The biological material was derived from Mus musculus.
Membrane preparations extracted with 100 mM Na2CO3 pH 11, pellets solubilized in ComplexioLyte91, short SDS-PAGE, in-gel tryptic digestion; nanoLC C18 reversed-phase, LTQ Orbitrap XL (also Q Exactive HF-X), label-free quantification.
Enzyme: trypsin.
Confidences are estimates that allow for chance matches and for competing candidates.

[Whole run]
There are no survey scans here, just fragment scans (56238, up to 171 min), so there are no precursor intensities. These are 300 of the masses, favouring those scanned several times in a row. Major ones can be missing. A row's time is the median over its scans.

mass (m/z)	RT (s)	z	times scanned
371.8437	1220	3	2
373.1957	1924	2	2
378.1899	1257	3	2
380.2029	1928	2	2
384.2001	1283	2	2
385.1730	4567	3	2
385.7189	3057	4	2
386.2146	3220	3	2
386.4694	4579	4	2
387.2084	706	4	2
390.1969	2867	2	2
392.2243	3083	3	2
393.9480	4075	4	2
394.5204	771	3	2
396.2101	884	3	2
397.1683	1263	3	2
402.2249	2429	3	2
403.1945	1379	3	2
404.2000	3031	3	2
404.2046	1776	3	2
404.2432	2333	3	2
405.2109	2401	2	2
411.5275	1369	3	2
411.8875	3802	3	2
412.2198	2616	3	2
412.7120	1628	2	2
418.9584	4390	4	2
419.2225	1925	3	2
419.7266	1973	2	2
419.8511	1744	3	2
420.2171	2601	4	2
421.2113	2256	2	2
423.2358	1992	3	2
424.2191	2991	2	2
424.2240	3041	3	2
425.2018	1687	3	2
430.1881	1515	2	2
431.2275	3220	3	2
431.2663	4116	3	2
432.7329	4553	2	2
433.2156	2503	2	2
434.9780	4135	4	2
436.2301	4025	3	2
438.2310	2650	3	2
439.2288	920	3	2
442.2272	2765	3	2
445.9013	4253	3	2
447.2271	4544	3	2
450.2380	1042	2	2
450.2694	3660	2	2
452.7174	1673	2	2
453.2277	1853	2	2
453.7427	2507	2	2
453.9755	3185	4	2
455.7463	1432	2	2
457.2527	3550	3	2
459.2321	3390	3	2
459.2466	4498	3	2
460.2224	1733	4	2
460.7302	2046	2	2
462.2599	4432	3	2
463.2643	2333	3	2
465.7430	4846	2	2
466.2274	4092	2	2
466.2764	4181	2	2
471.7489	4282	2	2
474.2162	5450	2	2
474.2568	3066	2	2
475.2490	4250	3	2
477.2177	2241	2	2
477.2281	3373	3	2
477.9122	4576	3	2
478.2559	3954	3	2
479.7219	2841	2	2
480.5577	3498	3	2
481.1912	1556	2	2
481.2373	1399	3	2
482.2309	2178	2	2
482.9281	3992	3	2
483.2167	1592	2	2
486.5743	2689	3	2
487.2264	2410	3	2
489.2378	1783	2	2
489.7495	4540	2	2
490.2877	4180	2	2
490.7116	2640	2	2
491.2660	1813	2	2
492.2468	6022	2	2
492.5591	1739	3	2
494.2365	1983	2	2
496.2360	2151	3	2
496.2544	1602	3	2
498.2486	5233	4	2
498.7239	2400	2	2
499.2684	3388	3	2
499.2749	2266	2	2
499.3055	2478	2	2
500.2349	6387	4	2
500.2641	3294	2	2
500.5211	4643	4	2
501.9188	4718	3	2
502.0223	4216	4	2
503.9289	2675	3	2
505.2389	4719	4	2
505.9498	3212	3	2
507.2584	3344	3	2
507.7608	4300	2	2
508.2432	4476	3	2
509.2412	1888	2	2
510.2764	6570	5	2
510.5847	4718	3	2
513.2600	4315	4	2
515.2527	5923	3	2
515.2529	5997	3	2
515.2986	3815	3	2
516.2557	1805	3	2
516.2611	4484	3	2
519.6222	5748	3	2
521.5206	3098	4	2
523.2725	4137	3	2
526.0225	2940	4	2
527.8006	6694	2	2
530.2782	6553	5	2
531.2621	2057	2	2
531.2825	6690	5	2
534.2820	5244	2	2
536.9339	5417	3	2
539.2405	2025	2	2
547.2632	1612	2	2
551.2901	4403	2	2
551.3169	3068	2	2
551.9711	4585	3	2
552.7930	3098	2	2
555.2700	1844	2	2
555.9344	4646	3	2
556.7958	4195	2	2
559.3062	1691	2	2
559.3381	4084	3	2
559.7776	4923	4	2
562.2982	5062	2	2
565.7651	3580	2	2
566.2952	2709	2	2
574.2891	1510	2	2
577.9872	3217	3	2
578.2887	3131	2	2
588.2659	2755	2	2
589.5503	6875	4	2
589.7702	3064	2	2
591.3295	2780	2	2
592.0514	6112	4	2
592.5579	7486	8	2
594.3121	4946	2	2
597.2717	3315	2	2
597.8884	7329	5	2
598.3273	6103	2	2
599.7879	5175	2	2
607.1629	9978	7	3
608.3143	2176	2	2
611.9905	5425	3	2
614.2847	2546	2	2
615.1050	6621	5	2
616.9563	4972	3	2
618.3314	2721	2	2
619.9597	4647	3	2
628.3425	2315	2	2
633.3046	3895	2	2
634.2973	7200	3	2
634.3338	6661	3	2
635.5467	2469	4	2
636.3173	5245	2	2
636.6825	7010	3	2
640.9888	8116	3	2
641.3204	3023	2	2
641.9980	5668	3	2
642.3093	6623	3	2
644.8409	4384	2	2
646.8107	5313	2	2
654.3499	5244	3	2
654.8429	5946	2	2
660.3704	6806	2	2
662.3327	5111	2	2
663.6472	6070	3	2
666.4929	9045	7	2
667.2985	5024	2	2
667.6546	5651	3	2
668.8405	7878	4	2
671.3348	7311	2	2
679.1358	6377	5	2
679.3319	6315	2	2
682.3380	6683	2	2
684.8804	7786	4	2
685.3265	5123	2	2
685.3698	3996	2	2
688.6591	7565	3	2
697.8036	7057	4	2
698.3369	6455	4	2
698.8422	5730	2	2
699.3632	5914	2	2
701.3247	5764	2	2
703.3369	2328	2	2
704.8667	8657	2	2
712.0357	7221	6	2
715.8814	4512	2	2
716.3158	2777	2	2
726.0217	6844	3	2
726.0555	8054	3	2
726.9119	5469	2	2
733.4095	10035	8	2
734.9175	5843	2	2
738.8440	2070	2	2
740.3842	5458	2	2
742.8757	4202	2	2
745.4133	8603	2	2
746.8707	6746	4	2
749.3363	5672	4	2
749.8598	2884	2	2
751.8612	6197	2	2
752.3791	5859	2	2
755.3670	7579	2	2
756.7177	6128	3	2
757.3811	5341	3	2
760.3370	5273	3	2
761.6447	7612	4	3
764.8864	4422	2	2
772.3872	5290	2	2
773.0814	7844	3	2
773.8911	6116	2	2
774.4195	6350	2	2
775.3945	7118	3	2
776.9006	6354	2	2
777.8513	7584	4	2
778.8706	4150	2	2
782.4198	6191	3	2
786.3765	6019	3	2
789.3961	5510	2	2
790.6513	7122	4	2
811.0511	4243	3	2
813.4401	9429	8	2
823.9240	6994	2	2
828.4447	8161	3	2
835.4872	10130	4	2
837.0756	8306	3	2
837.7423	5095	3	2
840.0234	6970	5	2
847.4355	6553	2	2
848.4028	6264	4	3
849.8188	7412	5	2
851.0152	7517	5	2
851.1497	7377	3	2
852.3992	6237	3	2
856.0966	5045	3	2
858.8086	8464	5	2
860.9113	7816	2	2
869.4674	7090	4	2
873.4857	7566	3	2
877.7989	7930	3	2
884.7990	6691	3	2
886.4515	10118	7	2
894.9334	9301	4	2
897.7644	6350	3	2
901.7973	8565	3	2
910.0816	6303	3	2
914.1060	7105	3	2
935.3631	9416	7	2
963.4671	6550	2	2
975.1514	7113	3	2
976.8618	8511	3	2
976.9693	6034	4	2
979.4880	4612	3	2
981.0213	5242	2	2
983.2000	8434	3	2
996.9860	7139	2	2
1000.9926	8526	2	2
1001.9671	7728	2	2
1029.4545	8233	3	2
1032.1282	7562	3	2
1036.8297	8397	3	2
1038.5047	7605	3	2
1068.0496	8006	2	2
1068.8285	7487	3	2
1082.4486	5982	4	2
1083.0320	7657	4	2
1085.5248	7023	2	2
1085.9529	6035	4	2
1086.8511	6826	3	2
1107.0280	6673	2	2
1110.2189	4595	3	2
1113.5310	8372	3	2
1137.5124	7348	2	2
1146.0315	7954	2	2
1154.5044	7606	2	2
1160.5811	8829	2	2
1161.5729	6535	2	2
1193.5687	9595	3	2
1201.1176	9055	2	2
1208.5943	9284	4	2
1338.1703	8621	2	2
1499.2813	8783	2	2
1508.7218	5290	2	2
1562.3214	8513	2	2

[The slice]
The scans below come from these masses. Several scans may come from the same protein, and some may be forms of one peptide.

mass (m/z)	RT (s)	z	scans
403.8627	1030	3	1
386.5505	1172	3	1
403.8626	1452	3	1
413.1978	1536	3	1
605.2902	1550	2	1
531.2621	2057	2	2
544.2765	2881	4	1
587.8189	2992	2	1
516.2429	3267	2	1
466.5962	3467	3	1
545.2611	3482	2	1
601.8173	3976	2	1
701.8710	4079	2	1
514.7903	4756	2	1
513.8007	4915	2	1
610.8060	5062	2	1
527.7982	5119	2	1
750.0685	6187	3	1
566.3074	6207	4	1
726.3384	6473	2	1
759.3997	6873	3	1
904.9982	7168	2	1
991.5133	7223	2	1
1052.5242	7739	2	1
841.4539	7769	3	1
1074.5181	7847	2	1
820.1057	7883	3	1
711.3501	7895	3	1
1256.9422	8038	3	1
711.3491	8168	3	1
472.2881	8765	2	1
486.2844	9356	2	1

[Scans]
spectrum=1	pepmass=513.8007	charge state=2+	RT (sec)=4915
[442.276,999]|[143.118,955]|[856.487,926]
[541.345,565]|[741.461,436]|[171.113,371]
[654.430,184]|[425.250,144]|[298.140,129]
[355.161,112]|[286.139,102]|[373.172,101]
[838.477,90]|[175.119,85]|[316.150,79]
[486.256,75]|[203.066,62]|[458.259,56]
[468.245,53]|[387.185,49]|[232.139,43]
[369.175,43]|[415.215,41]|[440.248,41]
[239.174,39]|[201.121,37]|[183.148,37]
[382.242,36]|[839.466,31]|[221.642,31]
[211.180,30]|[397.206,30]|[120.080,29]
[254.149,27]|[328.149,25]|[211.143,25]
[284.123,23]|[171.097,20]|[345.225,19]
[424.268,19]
Assignment: AVDSLVPIGR
Reliability: 0.99
From: ATP synthase F(1) complex subunit alpha, mitochondrial (Atp5f1a, Q03265)
Fragment matches:
mz,ion
143.118,a2+
171.113,b2+
175.119,y1+
183.148,PI-CO internal
201.121,SL internal
203.066,DS internal
211.143,PI internal
232.139,y2+
286.139,b3+
298.140,DSL-H2O internal
316.150,DSL internal
345.225,y3+
355.161,b4-H2O+
373.172,b4+
415.215,VDSL internal
424.268,y4-H2O+
425.250,y4-NH3+
442.276,y4+
458.259,a5+
468.245,b5-H2O+
486.256,b5+
541.345,y5+
654.430,y6+
741.461,y7+
838.477,y8-H2O+
839.466,y8-NH3+
856.487,y8+

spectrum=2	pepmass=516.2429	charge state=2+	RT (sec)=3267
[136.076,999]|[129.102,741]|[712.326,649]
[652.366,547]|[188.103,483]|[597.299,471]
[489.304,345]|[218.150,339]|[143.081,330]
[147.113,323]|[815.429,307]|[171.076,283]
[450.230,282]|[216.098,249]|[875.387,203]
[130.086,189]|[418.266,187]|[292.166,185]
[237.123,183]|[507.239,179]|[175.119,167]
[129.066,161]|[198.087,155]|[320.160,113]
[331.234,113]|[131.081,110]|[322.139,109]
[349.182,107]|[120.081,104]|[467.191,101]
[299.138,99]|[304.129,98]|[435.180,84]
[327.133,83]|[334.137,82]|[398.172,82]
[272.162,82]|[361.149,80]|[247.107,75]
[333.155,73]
Assignment: K[Formyl]YDFTSSR
Reliability: 0.60
Also possible: [Formyl]-KYDFTSSR (confidence 0.30)
These differ only in where the modification sits.
From: Very-long-chain enoyl-CoA reductase (Tecr, Q9CY27)
Fragment matches (first sequence):
mz,ion
120.081,Imm-F
129.102,a1+
136.076,Imm-Y
175.119,y1+
292.166,a2+
320.160,b2+
349.182,y3+
450.230,y4+
507.239,precursor-H2O++
597.299,y5+
712.326,y6+
875.387,y7+

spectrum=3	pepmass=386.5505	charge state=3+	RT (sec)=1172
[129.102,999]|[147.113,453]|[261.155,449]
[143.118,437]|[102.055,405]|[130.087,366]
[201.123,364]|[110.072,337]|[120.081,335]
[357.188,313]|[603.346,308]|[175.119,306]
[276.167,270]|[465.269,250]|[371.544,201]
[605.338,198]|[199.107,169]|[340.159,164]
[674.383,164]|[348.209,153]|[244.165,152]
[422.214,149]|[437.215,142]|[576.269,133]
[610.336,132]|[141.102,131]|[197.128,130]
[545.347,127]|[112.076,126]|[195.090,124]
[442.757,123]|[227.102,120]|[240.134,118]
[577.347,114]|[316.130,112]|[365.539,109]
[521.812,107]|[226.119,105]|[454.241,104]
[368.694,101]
Assignment: DLRPAGSK[Carbamidomethyl]TR
Reliability: 0.70
From: Very-long-chain enoyl-CoA reductase (Tecr, Q9CY27), if the peptide is right
Fragment matches:
mz,ion
175.119,y1+
201.123,a2+
276.167,y2+
348.209,y9+++
465.269,y8++
521.812,y9++
605.338,y5+
610.336,b6+

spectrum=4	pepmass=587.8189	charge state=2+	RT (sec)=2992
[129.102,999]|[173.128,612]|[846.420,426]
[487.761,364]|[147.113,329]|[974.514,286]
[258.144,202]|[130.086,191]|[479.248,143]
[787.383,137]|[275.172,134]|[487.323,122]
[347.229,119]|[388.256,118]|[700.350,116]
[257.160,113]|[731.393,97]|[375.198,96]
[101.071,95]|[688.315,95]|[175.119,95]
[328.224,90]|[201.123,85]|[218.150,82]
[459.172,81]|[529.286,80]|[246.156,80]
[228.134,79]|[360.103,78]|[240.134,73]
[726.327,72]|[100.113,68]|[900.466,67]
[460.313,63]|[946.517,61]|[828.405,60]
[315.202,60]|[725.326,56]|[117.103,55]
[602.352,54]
Assignment: SLKDEDVLQK
Reliability: 0.99
From: Very-long-chain enoyl-CoA reductase (Tecr, Q9CY27)
Fragment matches:
mz,ion
101.071,Imm-Q
129.102,y1-H2O+
130.086,y1-NH3+
147.113,y1+
173.128,a2+
201.123,b2+
257.160,y2-H2O+
258.144,y2-NH3+
275.172,y2+
360.103,DED internal
388.256,y3+
459.172,DEDV internal
479.248,y8-NH3++
487.323,y4+
487.761,y8++
602.352,y5+
688.315,b6+
731.393,y6+
787.383,b7+
828.405,y7-H2O+
846.420,y7+
900.466,b8+
974.514,y8+

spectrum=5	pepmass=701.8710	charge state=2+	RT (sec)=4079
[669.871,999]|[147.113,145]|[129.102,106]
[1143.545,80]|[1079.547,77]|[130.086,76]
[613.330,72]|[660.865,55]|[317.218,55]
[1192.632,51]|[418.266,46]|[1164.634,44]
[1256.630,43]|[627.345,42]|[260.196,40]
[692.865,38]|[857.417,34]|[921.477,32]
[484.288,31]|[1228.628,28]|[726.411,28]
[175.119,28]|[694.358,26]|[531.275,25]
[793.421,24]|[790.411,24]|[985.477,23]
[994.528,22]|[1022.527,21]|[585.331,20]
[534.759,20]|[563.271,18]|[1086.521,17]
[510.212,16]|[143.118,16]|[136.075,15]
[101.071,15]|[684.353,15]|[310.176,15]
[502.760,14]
Assignment: [Formyl]-ISVREPM[Oxidation]QTGIK
Reliability: 0.70
Also possible: IS[Formyl]VREPM[Oxidation]QTGIK (confidence 0.15)
These differ only in where the modification sits.
From: ATP synthase F(1) complex subunit alpha, mitochondrial (Atp5f1a, Q03265)
Fragment matches (first sequence):
mz,ion
101.071,Imm-Q
129.102,y1-H2O+
130.086,y1-NH3+
147.113,y1+
260.196,y2+
310.176,b3-H2O+
317.218,y3+
418.266,y4+
484.288,b4+
534.759,b9-H2O++
563.271,b10-H2O++
585.331,a5+
613.330,b5+
669.871,precursor-CH4SO++
692.865,precursor-H2O++
726.411,y7-CH4SO+
790.411,y7+
793.421,b7-CH4SO+
857.417,b7+
921.477,b8-CH4SO+
985.477,b8+
1022.527,b9-CH4SO+
1079.547,b10-CH4SO+
1086.521,b9+
1143.545,b10+
1192.632,b11-CH4SO+
1228.628,a11+
1256.630,b11+

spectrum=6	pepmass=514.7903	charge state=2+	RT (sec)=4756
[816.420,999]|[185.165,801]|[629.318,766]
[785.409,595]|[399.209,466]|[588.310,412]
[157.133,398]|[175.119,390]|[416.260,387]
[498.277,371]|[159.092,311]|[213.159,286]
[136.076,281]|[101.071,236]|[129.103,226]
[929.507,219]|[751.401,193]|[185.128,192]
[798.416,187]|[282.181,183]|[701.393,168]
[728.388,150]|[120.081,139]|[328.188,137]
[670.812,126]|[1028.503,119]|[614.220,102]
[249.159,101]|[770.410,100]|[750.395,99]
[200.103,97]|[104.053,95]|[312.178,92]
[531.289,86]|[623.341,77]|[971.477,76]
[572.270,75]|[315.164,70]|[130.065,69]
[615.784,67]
Assignment: VLS[Formyl]IGDGIAR
Reliability: 0.90
From: ATP synthase F(1) complex subunit alpha, mitochondrial (Atp5f1a, Q03265)
Fragment matches:
mz,ion
157.133,IA-CO internal
175.119,y1+
185.128,IA internal
185.165,a2+
213.159,b2+
328.188,b3+
416.260,y4+
531.289,y5+
588.310,y6+
701.393,y7+
798.416,y8-H2O+
816.420,y8+
929.507,y9+

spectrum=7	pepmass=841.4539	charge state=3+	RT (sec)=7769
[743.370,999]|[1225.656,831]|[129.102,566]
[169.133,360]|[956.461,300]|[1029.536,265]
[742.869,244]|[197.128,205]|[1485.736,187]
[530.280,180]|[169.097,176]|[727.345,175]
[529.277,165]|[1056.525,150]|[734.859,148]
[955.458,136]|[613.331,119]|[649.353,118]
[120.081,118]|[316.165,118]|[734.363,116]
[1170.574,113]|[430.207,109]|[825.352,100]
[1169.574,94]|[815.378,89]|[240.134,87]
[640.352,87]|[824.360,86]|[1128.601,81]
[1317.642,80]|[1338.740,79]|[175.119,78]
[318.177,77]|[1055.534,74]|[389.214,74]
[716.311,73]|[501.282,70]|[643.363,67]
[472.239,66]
Assignment: [Formyl]-SLKDEDVLQKLPVGTTATLYFR
Reliability: 0.30
Also possible: S[Formyl]LKDEDVLQKLPVGTTATLYFR (confidence 0.10)
These differ only in where the modification sits.
From: Very-long-chain enoyl-CoA reductase (Tecr, Q9CY27), if the peptide is right
Fragment matches (first sequence):
mz,ion
120.081,Imm-F
175.119,y1+
472.239,b4+
613.331,y11++
640.352,b11-H2O++
649.353,b11++
716.311,b6+
815.378,b7+
1029.536,y9+
1056.525,b9+
1128.601,y10+
1225.656,y11+
1338.740,y12+

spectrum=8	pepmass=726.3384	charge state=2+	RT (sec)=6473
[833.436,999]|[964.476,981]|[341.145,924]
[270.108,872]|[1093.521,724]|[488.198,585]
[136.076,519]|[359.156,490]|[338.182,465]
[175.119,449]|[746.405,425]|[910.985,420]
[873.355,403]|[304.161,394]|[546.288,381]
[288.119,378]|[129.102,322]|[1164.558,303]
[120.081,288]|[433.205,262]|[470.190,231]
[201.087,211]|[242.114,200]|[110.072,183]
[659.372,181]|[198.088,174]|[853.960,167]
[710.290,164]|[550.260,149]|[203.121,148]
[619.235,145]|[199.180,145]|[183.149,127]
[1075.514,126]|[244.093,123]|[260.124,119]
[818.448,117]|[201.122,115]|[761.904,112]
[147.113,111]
Assignment: [Formyl]-TGTAEMSSILEER
Reliability: 0.90
From: ATP synthase F(1) complex subunit alpha, mitochondrial (Atp5f1a, Q03265)
Fragment matches:
mz,ion
175.119,y1+
201.087,AE internal
201.122,SI internal
260.124,a3+
270.108,b3-H2O+
288.119,b3+
304.161,y2+
341.145,b4-H2O+
359.156,b4+
433.205,y3+
470.190,b5-H2O+
488.198,b5+
546.288,y4+
619.235,b6+
659.372,y5+
746.405,y6+
833.436,y7+
964.476,y8+
1075.514,y9-H2O+
1093.521,y9+
1164.558,y10+

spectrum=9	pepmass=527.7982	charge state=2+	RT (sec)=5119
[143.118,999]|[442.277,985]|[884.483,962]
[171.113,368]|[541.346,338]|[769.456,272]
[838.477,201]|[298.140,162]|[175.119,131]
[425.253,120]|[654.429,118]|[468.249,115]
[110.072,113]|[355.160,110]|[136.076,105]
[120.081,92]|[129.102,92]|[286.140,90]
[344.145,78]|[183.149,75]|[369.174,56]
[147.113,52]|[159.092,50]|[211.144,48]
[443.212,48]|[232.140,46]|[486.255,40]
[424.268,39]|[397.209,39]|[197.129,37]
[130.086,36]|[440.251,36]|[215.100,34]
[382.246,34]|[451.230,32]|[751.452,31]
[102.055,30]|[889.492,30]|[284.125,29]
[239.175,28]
Compared with scan 1, this peptide measures about 27.99 Da heavier. Shared peaks include scan 1's b2+, b3+, y1+, y2+, y4+, y5+ and y6+. Moved by the same mass: scan 1's y7+ to 769.456, y8+ to 884.483.
Assignment: AVDS[Formyl]LVPIGR
Reliability: 0.90
From: ATP synthase F(1) complex subunit alpha, mitochondrial (Atp5f1a, Q03265)
Fragment matches:
mz,ion
143.118,a2+
171.113,b2+
175.119,y1+
183.149,PI-CO internal
197.129,VP internal
211.144,PI internal
232.140,y2+
286.140,b3+
344.145,DS[Formyl]L internal
424.268,y4-H2O+
425.253,y4-NH3+
442.277,y4+
443.212,VDS[Formyl]L internal
541.346,y5+
654.429,y6+
751.452,y7-H2O+
769.456,y7+
884.483,y8+

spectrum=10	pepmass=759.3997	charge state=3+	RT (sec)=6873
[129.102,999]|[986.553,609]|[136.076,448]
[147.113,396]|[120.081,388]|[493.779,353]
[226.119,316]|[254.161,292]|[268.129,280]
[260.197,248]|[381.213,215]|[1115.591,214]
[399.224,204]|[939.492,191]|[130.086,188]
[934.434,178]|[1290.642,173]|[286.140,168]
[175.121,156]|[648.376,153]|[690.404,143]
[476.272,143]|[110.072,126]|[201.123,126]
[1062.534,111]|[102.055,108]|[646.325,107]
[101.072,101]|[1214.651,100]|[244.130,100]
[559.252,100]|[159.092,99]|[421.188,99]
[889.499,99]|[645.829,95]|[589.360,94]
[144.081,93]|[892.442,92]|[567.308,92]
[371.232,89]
Assignment: [Formyl]-EKLC[Carbamidomethyl]FLDKVEPQATISEIK
Reliability: 0.85
From: Very-long-chain enoyl-CoA reductase (Tecr, Q9CY27)
Fragment matches:
mz,ion
101.072,Imm-Q
102.055,Imm-E
120.081,Imm-F
129.102,y1-H2O+
130.086,y1-NH3+
147.113,y1+
201.123,IS internal
226.119,PQ internal
244.130,DK internal
260.197,y2+
268.129,b2-H2O+
286.140,b2+
371.232,a3+
381.213,b3-H2O+
399.224,b3+
421.188,LC[Carbamidomethyl]F internal
476.272,y4+
493.779,y9++
559.252,b4+
589.360,y5+
645.829,b10++
646.325,b10++ M+1
690.404,y6+
889.499,y8+
892.442,b15-NH3++
934.434,b7+
939.492,y16++
986.553,y9+
1062.534,b8+
1115.591,y10+
1290.642,b10+

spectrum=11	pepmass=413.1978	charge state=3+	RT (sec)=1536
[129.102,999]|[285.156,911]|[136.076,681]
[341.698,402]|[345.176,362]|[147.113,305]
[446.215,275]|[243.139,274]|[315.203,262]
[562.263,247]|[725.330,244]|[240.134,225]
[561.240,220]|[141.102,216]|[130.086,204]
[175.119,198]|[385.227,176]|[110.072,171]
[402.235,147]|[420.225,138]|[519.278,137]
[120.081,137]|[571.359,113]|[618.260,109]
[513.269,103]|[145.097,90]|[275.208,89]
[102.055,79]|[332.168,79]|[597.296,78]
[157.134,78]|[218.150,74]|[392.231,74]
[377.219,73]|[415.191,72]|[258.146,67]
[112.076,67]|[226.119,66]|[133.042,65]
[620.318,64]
Assignment: [Formyl]-RFNDGTDEKK
Reliability: 0.85
From: ATP synthase F(1) complex subunit alpha, mitochondrial (Atp5f1a, Q03265)
Fragment matches:
mz,ion
102.055,Imm-E
120.081,Imm-F
129.102,y1-H2O+
130.086,y1-NH3+
147.113,y1+
275.208,y2+
332.168,b2+
446.215,b3+
519.278,y4+
561.240,b4+
618.260,b5+
620.318,y5+

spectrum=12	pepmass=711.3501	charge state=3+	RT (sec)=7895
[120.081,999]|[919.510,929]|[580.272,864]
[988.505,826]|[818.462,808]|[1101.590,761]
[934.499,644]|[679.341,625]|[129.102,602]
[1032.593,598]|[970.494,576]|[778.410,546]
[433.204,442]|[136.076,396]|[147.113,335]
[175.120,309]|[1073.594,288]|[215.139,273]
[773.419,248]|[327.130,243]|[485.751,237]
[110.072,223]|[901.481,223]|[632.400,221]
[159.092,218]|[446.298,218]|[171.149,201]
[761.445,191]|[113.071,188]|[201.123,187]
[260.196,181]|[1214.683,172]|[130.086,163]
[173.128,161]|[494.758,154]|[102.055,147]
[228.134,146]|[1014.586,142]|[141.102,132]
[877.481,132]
Assignment: [Formyl]-GMSLNLEPDNVGVVVFGNDK
Reliability: 0.20
Also possible: GMS[Formyl]LNLEPDNVGVVVFGNDK (confidence 0.15)
These differ only in where the modification sits.
From: ATP synthase F(1) complex subunit alpha, mitochondrial (Atp5f1a, Q03265), if the peptide is right
Fragment matches (first sequence):
mz,ion
102.055,Imm-E
120.081,Imm-F
129.102,y1-H2O+
130.086,y1-NH3+
147.113,y1+
327.130,PDN internal
433.204,y4+
580.272,y5+
679.341,y6+
778.410,y7+
877.481,y8+
934.499,y9+

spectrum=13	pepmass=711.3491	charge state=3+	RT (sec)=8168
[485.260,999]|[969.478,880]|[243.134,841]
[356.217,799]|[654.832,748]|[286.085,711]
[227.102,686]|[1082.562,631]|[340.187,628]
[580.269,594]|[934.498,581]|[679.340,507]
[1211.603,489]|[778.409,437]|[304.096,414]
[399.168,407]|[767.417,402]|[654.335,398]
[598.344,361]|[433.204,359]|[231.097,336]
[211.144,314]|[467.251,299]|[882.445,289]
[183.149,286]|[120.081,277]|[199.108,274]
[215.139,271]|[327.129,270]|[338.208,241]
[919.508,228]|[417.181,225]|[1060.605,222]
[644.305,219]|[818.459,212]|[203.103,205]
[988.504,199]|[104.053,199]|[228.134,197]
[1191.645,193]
Assignment: [Formyl]-GMSLNLEPDNVGVVVFGNDK
Reliability: 0.40
From: ATP synthase F(1) complex subunit alpha, mitochondrial (Atp5f1a, Q03265), if the peptide is right
Fragment matches:
mz,ion
104.053,Imm-M
120.081,Imm-F
286.085,b3-H2O+
304.096,b3+
327.129,PDN internal
340.187,LEP internal
399.168,b4-H2O+
417.181,b4+
433.204,y4+
580.269,y5+
644.305,b6+
679.340,y6+
778.409,y7+
934.498,y9+

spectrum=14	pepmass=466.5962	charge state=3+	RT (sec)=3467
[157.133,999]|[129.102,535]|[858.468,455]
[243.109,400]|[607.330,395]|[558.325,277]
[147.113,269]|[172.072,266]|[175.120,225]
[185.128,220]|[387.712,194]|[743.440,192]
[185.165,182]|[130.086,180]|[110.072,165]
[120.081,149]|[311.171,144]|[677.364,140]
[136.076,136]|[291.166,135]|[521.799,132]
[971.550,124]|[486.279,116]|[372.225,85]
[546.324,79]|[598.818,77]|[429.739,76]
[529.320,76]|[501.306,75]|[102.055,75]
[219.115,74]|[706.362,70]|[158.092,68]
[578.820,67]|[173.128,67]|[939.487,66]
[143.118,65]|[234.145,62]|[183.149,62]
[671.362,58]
Assignment: ALGNAIDGKGPIGSK
Reliability: 0.99
From: ATP synthase F(1) complex subunit alpha, mitochondrial (Atp5f1a, Q03265)
Fragment matches:
mz,ion
129.102,y1-H2O+
130.086,y1-NH3+
147.113,y1+
157.133,a2+
172.072,GN internal
185.128,b2+
234.145,y2+
243.109,GNA internal
291.166,y3+
372.225,y8++
429.739,y9++
486.279,y10++
501.306,y5+
521.799,y11++
558.325,y6+
578.820,y12++
598.818,y13-NH3++
607.330,y13++
743.440,y8+
858.468,y9+
971.550,y10+

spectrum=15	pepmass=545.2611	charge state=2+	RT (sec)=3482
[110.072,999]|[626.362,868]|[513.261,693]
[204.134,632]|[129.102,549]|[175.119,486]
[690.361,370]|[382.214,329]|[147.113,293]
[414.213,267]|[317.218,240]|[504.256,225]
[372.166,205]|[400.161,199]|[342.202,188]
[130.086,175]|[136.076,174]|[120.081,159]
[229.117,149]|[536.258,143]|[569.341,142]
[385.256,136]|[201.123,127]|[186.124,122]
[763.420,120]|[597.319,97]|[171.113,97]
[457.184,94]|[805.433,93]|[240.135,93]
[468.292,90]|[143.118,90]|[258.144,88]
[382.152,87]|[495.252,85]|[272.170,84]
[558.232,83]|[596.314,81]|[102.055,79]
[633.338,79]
Assignment: [Formyl]-FSHGTM[Oxidation]PLR
Reliability: 0.65
Also possible: FS[Formyl]HGTM[Oxidation]PLR (confidence 0.25)
These differ only in where the modification sits.
From: Very-long-chain enoyl-CoA reductase (Tecr, Q9CY27)
Fragment matches (first sequence):
mz,ion
110.072,Imm-H
120.081,Imm-F
175.119,y1+
372.166,a3+
382.152,b3-H2O+
382.214,y7-CH4SO++
385.256,y3+
400.161,b3+
414.213,y7++
457.184,b4+
468.292,y4-CH4SO+
513.261,precursor-CH4SO++
536.258,precursor-H2O++
558.232,b5+
569.341,y5-CH4SO+
626.362,y6-CH4SO+
633.338,y5+
690.361,y6+
763.420,y7-CH4SO+

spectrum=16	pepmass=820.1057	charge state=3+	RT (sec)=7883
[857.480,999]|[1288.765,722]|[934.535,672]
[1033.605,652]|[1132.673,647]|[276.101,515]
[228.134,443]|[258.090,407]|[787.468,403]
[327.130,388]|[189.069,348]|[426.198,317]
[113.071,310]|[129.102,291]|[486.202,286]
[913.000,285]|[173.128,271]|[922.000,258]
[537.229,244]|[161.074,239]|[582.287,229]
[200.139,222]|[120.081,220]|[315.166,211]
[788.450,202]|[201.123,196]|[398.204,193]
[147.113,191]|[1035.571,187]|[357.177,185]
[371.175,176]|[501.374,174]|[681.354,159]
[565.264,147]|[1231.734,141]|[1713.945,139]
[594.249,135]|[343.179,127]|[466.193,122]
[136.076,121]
Assignment: GMSLNLEPDNVGVVVFGNDKLIK
Reliability: 0.99
From: ATP synthase F(1) complex subunit alpha, mitochondrial (Atp5f1a, Q03265)
Fragment matches:
mz,ion
120.081,Imm-F
129.102,y1-H2O+
147.113,y1+
161.074,a2+
173.128,SL-CO internal
189.069,b2+
200.139,LN-CO internal
201.123,SL internal
228.134,LN internal
258.090,b3-H2O+
276.101,b3+
315.166,SLN internal
327.130,PDN internal
357.177,NLE internal
371.175,b4-H2O+
426.198,PDNV internal
486.202,b5-NH3+
501.374,y4+
582.287,PDNVGV internal
787.468,y7+
857.480,y16++
913.000,y17-H2O++
922.000,y17++
934.535,y8+
1033.605,y9+
1035.571,y19++
1132.673,y10+
1231.734,y11+
1288.765,y12+
1713.945,y16+

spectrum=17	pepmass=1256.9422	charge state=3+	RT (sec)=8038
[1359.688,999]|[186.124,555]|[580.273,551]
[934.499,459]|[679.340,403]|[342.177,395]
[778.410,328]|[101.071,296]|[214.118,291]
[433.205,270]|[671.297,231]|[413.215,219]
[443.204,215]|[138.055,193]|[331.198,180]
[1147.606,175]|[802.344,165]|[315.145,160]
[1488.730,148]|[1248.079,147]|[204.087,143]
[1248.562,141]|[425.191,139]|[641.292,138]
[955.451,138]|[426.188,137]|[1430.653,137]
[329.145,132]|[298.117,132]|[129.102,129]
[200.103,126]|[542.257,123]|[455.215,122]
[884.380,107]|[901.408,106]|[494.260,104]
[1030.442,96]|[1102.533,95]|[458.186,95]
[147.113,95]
Assignment: NVQAEEMVEFSSGLKGM[Oxidation]SLNLEPDNVGVVVFGNDK
Reliability: 0.99
From: ATP synthase F(1) complex subunit alpha, mitochondrial (Atp5f1a, Q03265)
Fragment matches:
mz,ion
101.071,Imm-Q
129.102,y1-H2O+
147.113,y1+
186.124,a2+
200.103,QA internal
214.118,b2+
329.145,QAE internal
342.177,b3+
413.215,b4+
433.205,y4+
455.215,LEPD internal
458.186,QAEE internal
542.257,b5+
580.273,y5+
671.297,b6+
679.340,y6+
778.410,y7+
802.344,b7+
884.380,b8-NH3+
901.408,b8+
934.499,y9+
1030.442,b9+
1147.606,y11+
1359.688,y13+
1488.730,y14+

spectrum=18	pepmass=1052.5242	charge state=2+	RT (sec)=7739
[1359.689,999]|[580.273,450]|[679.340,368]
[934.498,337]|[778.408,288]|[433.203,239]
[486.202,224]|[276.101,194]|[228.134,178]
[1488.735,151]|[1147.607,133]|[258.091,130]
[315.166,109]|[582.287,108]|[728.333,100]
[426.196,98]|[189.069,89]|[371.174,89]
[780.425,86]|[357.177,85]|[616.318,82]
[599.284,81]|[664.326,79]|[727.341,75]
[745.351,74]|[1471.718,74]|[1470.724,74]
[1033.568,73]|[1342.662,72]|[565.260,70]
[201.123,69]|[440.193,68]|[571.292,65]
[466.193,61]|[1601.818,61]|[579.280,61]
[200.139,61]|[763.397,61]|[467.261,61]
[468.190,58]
Against scan 16, the neutral mass is about 354.26 Da lighter. Recurring here: that scan's b2+ and b3+. Moved by the same mass: that scan's y7+ to 433.203 (y4+ here), y8+ to 580.273 (y5+ here), y9+ to 679.340 (y6+ here), y10+ to 778.408 (y7+ here), y12+ to 934.498 (y9+ here).
Assignment: GMSLNLEPDNVGVVVFGNDK
Reliability: 0.99
From: ATP synthase F(1) complex subunit alpha, mitochondrial (Atp5f1a, Q03265)
Fragment matches:
mz,ion
189.069,b2+
200.139,LN-CO internal
201.123,SL internal
228.134,LN internal
258.091,b3-H2O+
276.101,b3+
315.166,SLN internal
357.177,NLE internal
371.174,b4-H2O+
426.196,PDNV internal
433.203,y4+
486.202,b5-NH3+
580.273,y5+
582.287,PDNVGV internal
599.284,b6-NH3+
616.318,b6+
679.340,y6+
727.341,b7-H2O+
728.333,b7-NH3+
745.351,b7+
778.408,y7+
934.498,y9+
1033.568,y10+
1147.607,y11+
1342.662,y13-NH3+
1359.689,y13+
1470.724,y14-H2O+
1471.718,y14-NH3+
1488.735,y14+
1601.818,y15+

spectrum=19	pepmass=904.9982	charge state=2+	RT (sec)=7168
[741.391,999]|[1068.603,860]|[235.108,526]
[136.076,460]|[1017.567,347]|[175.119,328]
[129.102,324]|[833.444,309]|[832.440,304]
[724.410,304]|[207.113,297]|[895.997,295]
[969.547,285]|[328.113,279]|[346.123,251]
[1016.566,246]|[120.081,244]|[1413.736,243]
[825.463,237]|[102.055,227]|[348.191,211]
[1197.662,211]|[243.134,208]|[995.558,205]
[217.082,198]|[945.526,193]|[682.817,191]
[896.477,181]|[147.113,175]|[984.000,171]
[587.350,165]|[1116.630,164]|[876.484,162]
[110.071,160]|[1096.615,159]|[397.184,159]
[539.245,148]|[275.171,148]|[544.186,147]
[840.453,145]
Assignment: [Formyl]-RTGAIVDVPVGEELLGR
Reliability: 0.30
Also possible: RT[Formyl]GAIVDVPVGEELLGR (confidence 0.05)
These differ only in where the modification sits.
From: ATP synthase F(1) complex subunit alpha, mitochondrial (Atp5f1a, Q03265), if the peptide is right
Fragment matches (first sequence):
mz,ion
102.055,Imm-E
175.119,y1+
397.184,b4-NH3+
587.350,y5+
741.391,b7+
840.453,b8+
895.997,precursor-H2O++
896.477,precursor-NH3++
969.547,y9+
1068.603,y10+

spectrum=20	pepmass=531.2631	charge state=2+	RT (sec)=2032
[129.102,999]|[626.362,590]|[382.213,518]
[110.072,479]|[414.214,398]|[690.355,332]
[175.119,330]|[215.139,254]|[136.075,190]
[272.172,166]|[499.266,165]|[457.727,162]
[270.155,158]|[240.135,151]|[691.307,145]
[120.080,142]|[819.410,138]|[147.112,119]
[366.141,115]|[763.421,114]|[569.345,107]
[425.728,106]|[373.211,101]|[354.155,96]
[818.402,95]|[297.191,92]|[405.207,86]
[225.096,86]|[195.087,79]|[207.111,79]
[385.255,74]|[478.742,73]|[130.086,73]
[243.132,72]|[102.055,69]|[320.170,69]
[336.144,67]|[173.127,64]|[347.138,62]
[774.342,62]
Assignment: FSHGTM[Oxidation]PLR
Reliability: 0.99
From: Very-long-chain enoyl-CoA reductase (Tecr, Q9CY27)
Fragment matches:
mz,ion
110.072,Imm-H
120.080,Imm-F
175.119,y1+
207.111,a2+
354.155,b3-H2O+
382.213,y7-CH4SO++
385.255,y3+
405.207,y7-H2O++
414.214,y7++
425.728,y8-CH4SO++
457.727,y8++
499.266,precursor-CH4SO++
626.362,y6-CH4SO+
690.355,y6+
763.421,y7-CH4SO+

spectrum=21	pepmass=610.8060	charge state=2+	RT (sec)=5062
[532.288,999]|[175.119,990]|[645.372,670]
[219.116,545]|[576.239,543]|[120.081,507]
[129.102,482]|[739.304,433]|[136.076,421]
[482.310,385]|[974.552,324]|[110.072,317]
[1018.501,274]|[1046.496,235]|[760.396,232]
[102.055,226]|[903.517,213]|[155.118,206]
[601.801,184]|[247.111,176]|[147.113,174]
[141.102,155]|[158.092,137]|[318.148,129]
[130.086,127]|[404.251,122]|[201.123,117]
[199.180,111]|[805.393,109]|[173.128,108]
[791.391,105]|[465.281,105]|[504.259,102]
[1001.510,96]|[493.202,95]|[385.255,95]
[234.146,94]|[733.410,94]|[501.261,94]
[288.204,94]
Assignment: [Formyl]-EFRDYPPLR
Reliability: 0.75
From: Very-long-chain enoyl-CoA reductase (Tecr, Q9CY27), if the peptide is right
Fragment matches:
mz,ion
102.055,Imm-E
120.081,Imm-F
136.076,Imm-Y
158.092,y1-NH3+
175.119,y1+
288.204,y2+
385.255,y3+
465.281,y4-NH3+
482.310,y4+
532.288,y8++
576.239,b4+
601.801,precursor-H2O++
645.372,y5+
739.304,b5+
760.396,y6+
1018.501,a8+
1046.496,b8+

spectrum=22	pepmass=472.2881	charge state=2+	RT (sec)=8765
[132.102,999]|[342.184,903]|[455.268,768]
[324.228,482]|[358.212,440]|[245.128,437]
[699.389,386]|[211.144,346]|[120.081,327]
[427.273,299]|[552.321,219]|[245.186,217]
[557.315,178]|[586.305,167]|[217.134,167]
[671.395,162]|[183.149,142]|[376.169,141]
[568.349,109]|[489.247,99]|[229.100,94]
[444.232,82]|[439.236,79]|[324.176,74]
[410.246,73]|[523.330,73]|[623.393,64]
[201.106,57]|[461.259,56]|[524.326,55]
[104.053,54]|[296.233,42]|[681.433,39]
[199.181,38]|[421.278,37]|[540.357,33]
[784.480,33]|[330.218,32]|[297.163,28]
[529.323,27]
Assignment: MPIIPFLL
Reliability: 0.99
From: Very-long-chain enoyl-CoA reductase (Tecr, Q9CY27)
Fragment matches:
mz,ion
104.053,Imm-M
120.081,Imm-F
132.102,y1+
183.149,PI-CO internal
201.106,a2+
211.144,PI internal
217.134,PF-CO internal
229.100,b2+
245.128,PF internal
245.186,y2+
324.176,b3-H2O+
324.228,PII internal
342.184,b3+
358.212,IPF internal
421.278,PIIP internal
427.273,a4+
455.268,b4+
524.326,a5+
552.321,b5+
568.349,PIIPF internal
671.395,a6+
681.433,PIIPFL internal
699.389,b6+

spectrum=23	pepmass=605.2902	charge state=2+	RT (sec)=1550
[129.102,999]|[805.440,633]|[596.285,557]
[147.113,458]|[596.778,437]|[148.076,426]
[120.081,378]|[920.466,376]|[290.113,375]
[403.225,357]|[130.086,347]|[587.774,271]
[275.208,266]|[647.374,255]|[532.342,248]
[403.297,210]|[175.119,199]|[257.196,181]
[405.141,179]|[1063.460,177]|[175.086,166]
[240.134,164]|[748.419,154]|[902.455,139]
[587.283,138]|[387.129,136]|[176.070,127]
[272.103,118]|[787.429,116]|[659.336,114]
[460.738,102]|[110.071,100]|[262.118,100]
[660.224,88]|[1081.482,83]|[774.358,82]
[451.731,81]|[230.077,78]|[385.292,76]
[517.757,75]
Assignment: [Formyl]-FNDGTDEKKK
Reliability: 0.80
From: ATP synthase F(1) complex subunit alpha, mitochondrial (Atp5f1a, Q03265), if the peptide is right
Fragment matches:
mz,ion
120.081,Imm-F
129.102,y1-H2O+
130.086,y1-NH3+
147.113,y1+
148.076,a1+
176.070,b1+
230.077,ND internal
257.196,y2-H2O+
262.118,a2+
272.103,b2-H2O+
275.208,y2+
290.113,b2+
385.292,y3-H2O+
387.129,b3-H2O+
403.225,y7++
403.297,y3+
405.141,b3+
451.731,y8-H2O++
460.738,y8++
517.757,y9++
532.342,y4+
596.285,precursor-H2O++
596.778,precursor-NH3++
647.374,y5+
660.224,b6-H2O+
748.419,y6+
787.429,y7-H2O+
805.440,y7+
902.455,y8-H2O+
920.466,y8+
1063.460,b9+

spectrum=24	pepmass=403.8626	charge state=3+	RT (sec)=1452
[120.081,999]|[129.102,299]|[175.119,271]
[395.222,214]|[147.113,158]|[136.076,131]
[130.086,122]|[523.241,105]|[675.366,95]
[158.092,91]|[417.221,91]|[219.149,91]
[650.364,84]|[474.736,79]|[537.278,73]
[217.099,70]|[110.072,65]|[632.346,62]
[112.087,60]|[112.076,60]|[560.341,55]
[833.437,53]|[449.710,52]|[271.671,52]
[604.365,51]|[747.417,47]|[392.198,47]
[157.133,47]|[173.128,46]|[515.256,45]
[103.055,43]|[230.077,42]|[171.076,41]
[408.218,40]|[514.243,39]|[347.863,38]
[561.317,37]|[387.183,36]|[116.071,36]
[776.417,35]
Assignment: FNDGTDEK[Formyl]KK
Reliability: 0.50
Also possible: FNDGTDEKK[Formyl]K (confidence 0.40)
These differ only in where the modification sits.
From: ATP synthase F(1) complex subunit alpha, mitochondrial (Atp5f1a, Q03265)
Fragment matches (first sequence):
mz,ion
120.081,Imm-F
129.102,y1-H2O+
130.086,y1-NH3+
147.113,y1+
230.077,ND internal
271.671,y4-H2O++
408.218,y7-H2O++
417.221,y7++
474.736,y8++
560.341,y4+
675.366,y5+
776.417,y6+
833.437,y7+

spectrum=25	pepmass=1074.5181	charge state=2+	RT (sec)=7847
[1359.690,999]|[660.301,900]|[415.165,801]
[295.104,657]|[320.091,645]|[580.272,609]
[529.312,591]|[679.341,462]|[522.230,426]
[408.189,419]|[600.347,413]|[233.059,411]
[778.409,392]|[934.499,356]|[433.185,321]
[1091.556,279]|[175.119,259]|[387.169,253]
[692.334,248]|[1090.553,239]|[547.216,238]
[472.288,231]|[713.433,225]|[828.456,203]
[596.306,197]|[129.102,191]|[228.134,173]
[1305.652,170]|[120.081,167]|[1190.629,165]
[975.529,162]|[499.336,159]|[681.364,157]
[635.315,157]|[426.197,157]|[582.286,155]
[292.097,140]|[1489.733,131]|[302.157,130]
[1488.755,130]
Assignment: [Formyl]-GM[Oxidation]SLNLEPDNVGVVVFGNDK
Reliability: 0.40
From: ATP synthase F(1) complex subunit alpha, mitochondrial (Atp5f1a, Q03265), if the peptide is right
Fragment matches:
mz,ion
120.081,Imm-F
129.102,y1-H2O+
228.134,LN internal
233.059,b2+
292.097,a3+
320.091,b3+
415.165,b4-H2O+
426.197,PDNV internal
547.216,b5+
580.272,y5+
582.286,PDNVGV internal
596.306,b6-CH4SO+
660.301,b6+
679.341,y6+
778.409,y7+
934.499,y9+
1359.690,y13+

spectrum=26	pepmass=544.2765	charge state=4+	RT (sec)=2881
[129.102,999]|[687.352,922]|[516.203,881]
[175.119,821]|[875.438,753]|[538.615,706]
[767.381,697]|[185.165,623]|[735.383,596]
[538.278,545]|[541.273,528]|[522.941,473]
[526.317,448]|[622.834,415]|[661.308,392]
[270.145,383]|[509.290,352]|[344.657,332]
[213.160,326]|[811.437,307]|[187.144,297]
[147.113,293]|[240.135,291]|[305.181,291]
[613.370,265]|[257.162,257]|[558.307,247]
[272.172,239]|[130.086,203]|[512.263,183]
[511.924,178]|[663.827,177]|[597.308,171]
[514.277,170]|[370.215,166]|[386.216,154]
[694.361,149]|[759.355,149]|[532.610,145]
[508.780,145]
Assignment: none found

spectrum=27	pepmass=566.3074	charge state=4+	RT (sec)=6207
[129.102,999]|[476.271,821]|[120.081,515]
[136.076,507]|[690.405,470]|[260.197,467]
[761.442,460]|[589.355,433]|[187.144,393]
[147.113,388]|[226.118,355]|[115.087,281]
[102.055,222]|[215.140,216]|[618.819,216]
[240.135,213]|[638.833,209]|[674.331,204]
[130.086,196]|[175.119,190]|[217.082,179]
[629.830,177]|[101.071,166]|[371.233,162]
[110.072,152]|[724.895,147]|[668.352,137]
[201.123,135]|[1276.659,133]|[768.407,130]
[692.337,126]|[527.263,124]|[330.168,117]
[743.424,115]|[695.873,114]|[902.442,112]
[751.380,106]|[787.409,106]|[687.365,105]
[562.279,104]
Compared with scan 10, the neutral mass is about 13.98 Da lighter. The peaks in common include that scan's y1+, y2+, y4+, y5+ and y6+. Shifted by that mass, divided by the ion's charge: scan 10's b10+ to 1276.659, b10++ to 638.833.
Assignment: EKLC[Propionamide]FLDKVEPQATISEIK
Reliability: 0.75
From: Very-long-chain enoyl-CoA reductase (Tecr, Q9CY27), if the peptide is right
Fragment matches:
mz,ion
101.071,Imm-Q
102.055,a1+
120.081,Imm-F
129.102,y1-H2O+
130.086,y1-NH3+
147.113,y1+
187.144,TI-CO internal
201.123,IS internal
215.140,TI internal
217.082,SE internal
226.118,PQ internal
240.135,b2-H2O+
260.197,y2+
330.168,ISE internal
371.233,b3+
476.271,y4+
527.263,b4-H2O+
589.355,y5+
629.830,b10-H2O++
638.833,b10++
668.352,b17+++
674.331,b5-H2O+
687.365,b11++
690.405,y6+
692.337,b5+
743.424,y7-H2O+
751.380,b12++
761.442,y7+
787.409,b6-H2O+
902.442,b7-H2O+
1276.659,b10+

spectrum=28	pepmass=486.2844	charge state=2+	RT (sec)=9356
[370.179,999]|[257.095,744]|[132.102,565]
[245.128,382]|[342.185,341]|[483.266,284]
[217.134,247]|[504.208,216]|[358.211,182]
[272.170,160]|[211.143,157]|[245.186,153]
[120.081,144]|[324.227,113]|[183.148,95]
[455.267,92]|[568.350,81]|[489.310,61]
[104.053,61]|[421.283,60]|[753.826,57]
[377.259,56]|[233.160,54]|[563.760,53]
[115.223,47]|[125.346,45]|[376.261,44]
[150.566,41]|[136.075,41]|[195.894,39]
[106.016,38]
Compared with scan 22, the neutral mass is about 27.99 Da heavier. Shared peaks include that scan's y1+ and y2+. Shifted by that mass: scan 22's b2+ to 257.095, b3+ to 370.179, b4+ to 483.266.
Assignment: [Formyl]-MPIIPFLL
Reliability: 0.85
From: Very-long-chain enoyl-CoA reductase (Tecr, Q9CY27)
Fragment matches:
mz,ion
104.053,Imm-M
120.081,Imm-F
132.102,y1+
183.148,PI-CO internal
211.143,PI internal
217.134,PF-CO internal
245.128,PF internal
245.186,y2+
257.095,b2+
324.227,PII internal
342.185,a3+
358.211,IPF internal
370.179,b3+
421.283,PIIP internal
455.267,a4+
483.266,b4+
489.310,y4+
568.350,PIIPF internal

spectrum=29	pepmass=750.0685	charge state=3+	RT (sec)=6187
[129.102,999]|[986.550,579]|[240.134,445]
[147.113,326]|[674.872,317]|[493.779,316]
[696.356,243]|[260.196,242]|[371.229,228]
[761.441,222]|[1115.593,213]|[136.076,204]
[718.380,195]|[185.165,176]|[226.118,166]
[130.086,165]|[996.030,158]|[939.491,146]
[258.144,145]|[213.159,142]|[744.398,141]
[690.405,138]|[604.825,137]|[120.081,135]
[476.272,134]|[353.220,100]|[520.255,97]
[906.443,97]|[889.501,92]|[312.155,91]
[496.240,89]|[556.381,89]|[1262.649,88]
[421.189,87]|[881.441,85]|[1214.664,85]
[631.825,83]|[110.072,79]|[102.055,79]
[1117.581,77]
Against scan 10, this peptide measures about 27.99 Da lighter. The peaks in common include that scan's y2+, y4+, y6+, y8+, y9+, y9++, y10+ and y16++. Shifted by that mass, divided by the ion's charge: scan 10's b2+ to 258.144, b3+ to 371.229, b7+ to 906.443, b10+ to 1262.649, b10++ to 631.825.
Assignment: EKLC[Carbamidomethyl]FLDKVEPQATISEIK
Reliability: 0.99
From: Very-long-chain enoyl-CoA reductase (Tecr, Q9CY27)
Fragment matches:
mz,ion
102.055,a1+
120.081,Imm-F
129.102,y1-H2O+
130.086,y1-NH3+
147.113,y1+
226.118,PQ internal
240.134,b2-H2O+
258.144,b2+
260.196,y2+
353.220,b3-H2O+
371.229,b3+
421.189,LC[Carbamidomethyl]F internal
476.272,y4+
493.779,y9++
631.825,b10++
690.405,y6+
744.398,precursor-NH3+++
761.441,y7+
889.501,y8+
906.443,b7+
939.491,y16++
986.550,y9+
996.030,y17++
1115.593,y10+
1214.664,y11+
1262.649,b10+

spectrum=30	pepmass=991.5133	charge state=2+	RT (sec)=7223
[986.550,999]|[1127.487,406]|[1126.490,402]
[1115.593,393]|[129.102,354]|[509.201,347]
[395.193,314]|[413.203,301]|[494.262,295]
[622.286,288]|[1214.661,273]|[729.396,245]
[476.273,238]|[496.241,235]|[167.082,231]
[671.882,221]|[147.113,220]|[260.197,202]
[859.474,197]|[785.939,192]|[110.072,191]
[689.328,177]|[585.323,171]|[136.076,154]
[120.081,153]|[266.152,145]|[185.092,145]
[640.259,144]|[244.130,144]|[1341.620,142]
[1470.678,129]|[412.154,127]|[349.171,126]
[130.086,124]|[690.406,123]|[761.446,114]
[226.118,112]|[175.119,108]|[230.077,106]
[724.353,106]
Relative to scan 29, the neutral mass is about 266.17 Da lighter. Recurring here: scan 29's y1+, y2+, y4+, y6+, y7+, y9+, y10+ and y11+. Shifted by that mass: that scan's b7+ to 640.259 (b5+ here).
Assignment: LC[Trioxidation]FLDKVEPQATISEIK
Reliability: 0.90
From: Very-long-chain enoyl-CoA reductase (Tecr, Q9CY27)
Fragment matches:
mz,ion
120.081,Imm-F
129.102,y1-H2O+
130.086,y1-NH3+
147.113,y1+
226.118,PQ internal
244.130,DK internal
260.197,y2+
412.154,b3+
476.273,y4+
640.259,b5+
671.882,y12++
690.406,y6+
729.396,y13++
761.446,y7+
785.939,y14++
859.474,y15++
986.550,y9+
1115.593,y10+
1214.661,y11+

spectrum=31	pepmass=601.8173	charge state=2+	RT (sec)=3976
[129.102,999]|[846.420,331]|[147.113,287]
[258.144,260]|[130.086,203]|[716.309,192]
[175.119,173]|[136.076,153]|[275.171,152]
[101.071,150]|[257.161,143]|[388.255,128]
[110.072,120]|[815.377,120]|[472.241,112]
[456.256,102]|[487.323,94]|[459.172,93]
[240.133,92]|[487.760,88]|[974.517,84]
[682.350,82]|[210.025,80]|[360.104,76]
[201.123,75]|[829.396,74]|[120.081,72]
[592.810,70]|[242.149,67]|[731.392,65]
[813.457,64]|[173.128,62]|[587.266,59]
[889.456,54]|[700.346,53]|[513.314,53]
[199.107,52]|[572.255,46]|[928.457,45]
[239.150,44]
Relative to scan 4, the neutral mass is about 28.00 Da heavier. Recurring here: that scan's y1+, y2+, y3+, y4+, y6+, y7+, y8+ and y8++. Shifted by that mass: that scan's b6+ to 716.309, b7+ to 815.377, b8+ to 928.457.
Assignment: [Formyl]-SLKDEDVLQK
Reliability: 0.80
Also possible: S[Formyl]LKDEDVLQK (confidence 0.05)
These differ only in where the modification sits.
From: Very-long-chain enoyl-CoA reductase (Tecr, Q9CY27)
Fragment matches (first sequence):
mz,ion
101.071,Imm-Q
129.102,y1-H2O+
130.086,y1-NH3+
147.113,y1+
201.123,a2+
242.149,LQ internal
257.161,y2-H2O+
258.144,y2-NH3+
275.171,y2+
360.104,DED internal
388.255,y3+
459.172,DEDV internal
472.241,b4+
487.323,y4+
487.760,y8++
592.810,precursor-H2O++
716.309,b6+
731.392,y6+
815.377,b7+
829.396,y7-NH3+
846.420,y7+
928.457,b8+
974.517,y8+

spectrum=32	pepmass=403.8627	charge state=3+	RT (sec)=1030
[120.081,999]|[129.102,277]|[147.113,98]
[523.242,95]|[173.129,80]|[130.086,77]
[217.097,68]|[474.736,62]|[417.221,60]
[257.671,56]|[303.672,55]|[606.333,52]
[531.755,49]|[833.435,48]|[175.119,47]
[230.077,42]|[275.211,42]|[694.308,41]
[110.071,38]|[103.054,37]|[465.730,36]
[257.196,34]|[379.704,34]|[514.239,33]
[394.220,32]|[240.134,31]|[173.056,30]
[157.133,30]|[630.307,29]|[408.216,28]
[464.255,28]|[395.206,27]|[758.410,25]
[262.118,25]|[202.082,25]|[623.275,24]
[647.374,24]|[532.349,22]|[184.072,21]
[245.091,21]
Assignment: FNDGT[Formyl]DEKKK
Reliability: 0.90
From: ATP synthase F(1) complex subunit alpha, mitochondrial (Atp5f1a, Q03265)
Fragment matches:
mz,ion
120.081,Imm-F
129.102,y1-H2O+
130.086,y1-NH3+
147.113,y1+
173.056,DG internal
202.082,ND-CO internal
230.077,ND internal
245.091,b2-NH3+
257.196,y2-H2O+
257.671,y4-H2O++
262.118,b2+
275.211,y2+
379.704,y6-H2O++
408.216,y7-H2O++
417.221,y7++
465.730,y8-H2O++
474.736,y8++
531.755,y9++
532.349,y4+
647.374,y5+
758.410,y6-H2O+
833.435,y7+

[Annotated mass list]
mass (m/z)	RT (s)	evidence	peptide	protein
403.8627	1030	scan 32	FNDGT[Formyl]DEKKK	Atp5f1a
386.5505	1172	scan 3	DLRPAGSK[Carbamidomethyl]TR (uncertain)	Tecr, if the peptide is right
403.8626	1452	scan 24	FNDGTDEK[Formyl]KK (site uncertain)	Atp5f1a
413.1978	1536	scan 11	[Formyl]-RFNDGTDEKK	Atp5f1a
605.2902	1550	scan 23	[Formyl]-FNDGTDEKKK (uncertain)	Atp5f1a, if the peptide is right
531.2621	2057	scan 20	FSHGTM[Oxidation]PLR	Tecr
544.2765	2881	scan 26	unassigned	-
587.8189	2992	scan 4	SLKDEDVLQK	Tecr
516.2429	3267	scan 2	K[Formyl]YDFTSSR (site uncertain)	Tecr
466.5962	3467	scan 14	ALGNAIDGKGPIGSK	Atp5f1a
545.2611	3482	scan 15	[Formyl]-FSHGTM[Oxidation]PLR (site uncertain)	Tecr
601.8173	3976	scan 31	[Formyl]-SLKDEDVLQK (site uncertain)	Tecr
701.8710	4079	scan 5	[Formyl]-ISVREPM[Oxidation]QTGIK (site uncertain)	Atp5f1a
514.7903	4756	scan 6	VLS[Formyl]IGDGIAR	Atp5f1a
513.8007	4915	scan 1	AVDSLVPIGR	Atp5f1a
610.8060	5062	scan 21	[Formyl]-EFRDYPPLR (uncertain)	Tecr, if the peptide is right
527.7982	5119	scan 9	AVDS[Formyl]LVPIGR	Atp5f1a
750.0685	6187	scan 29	EKLC[Carbamidomethyl]FLDKVEPQATISEIK	Tecr
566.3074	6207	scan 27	EKLC[Propionamide]FLDKVEPQATISEIK (uncertain)	Tecr, if the peptide is right
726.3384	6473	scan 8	[Formyl]-TGTAEMSSILEER	Atp5f1a
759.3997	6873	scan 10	[Formyl]-EKLC[Carbamidomethyl]FLDKVEPQATISEIK	Tecr
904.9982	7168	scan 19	[Formyl]-RTGAIVDVPVGEELLGR (only a guess)	Atp5f1a, if the peptide is right
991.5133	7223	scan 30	LC[Trioxidation]FLDKVEPQATISEIK	Tecr
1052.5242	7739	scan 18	GMSLNLEPDNVGVVVFGNDK	Atp5f1a
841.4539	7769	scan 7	[Formyl]-SLKDEDVLQKLPVGTTATLYFR (only a guess)	Tecr, if the peptide is right
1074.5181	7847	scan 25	[Formyl]-GM[Oxidation]SLNLEPDNVGVVVFGNDK (only a guess)	Atp5f1a, if the peptide is right
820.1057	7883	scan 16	GMSLNLEPDNVGVVVFGNDKLIK	Atp5f1a
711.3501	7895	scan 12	[Formyl]-GMSLNLEPDNVGVVVFGNDK (only a guess)	Atp5f1a, if the peptide is right
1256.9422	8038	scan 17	NVQAEEMVEFSSGLKGM[Oxidation]SLNLEPDNVGVVVFGNDK	Atp5f1a
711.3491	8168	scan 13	[Formyl]-GMSLNLEPDNVGVVVFGNDK (only a guess)	Atp5f1a, if the peptide is right
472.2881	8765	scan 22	MPIIPFLL	Tecr
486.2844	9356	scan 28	[Formyl]-MPIIPFLL	Tecr

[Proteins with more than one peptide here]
- Scans 1, 5, 6, 8, 9, 11, 14, 16, 17, 18, 24 and 32: 10 peptides of ATP synthase F(1) complex subunit alpha, mitochondrial (Atp5f1a, Q03265). These scans cover residues 46-58, 74-83, 89-126, 153-167, 183-204 and 231-241 of its 553 residues. Scans 12, 13, 19, 23 and 25 may belong here too.
- Scans 2, 4, 10, 15, 20, 22, 28, 29, 30 and 31: 6 peptides of Very-long-chain enoyl-CoA reductase (Tecr, Q9CY27). These scans cover residues 15-33, 58-67, 116-123, 151-159 and 301-308 of its 308 residues. Scans 3, 7, 21 and 27 may belong here too.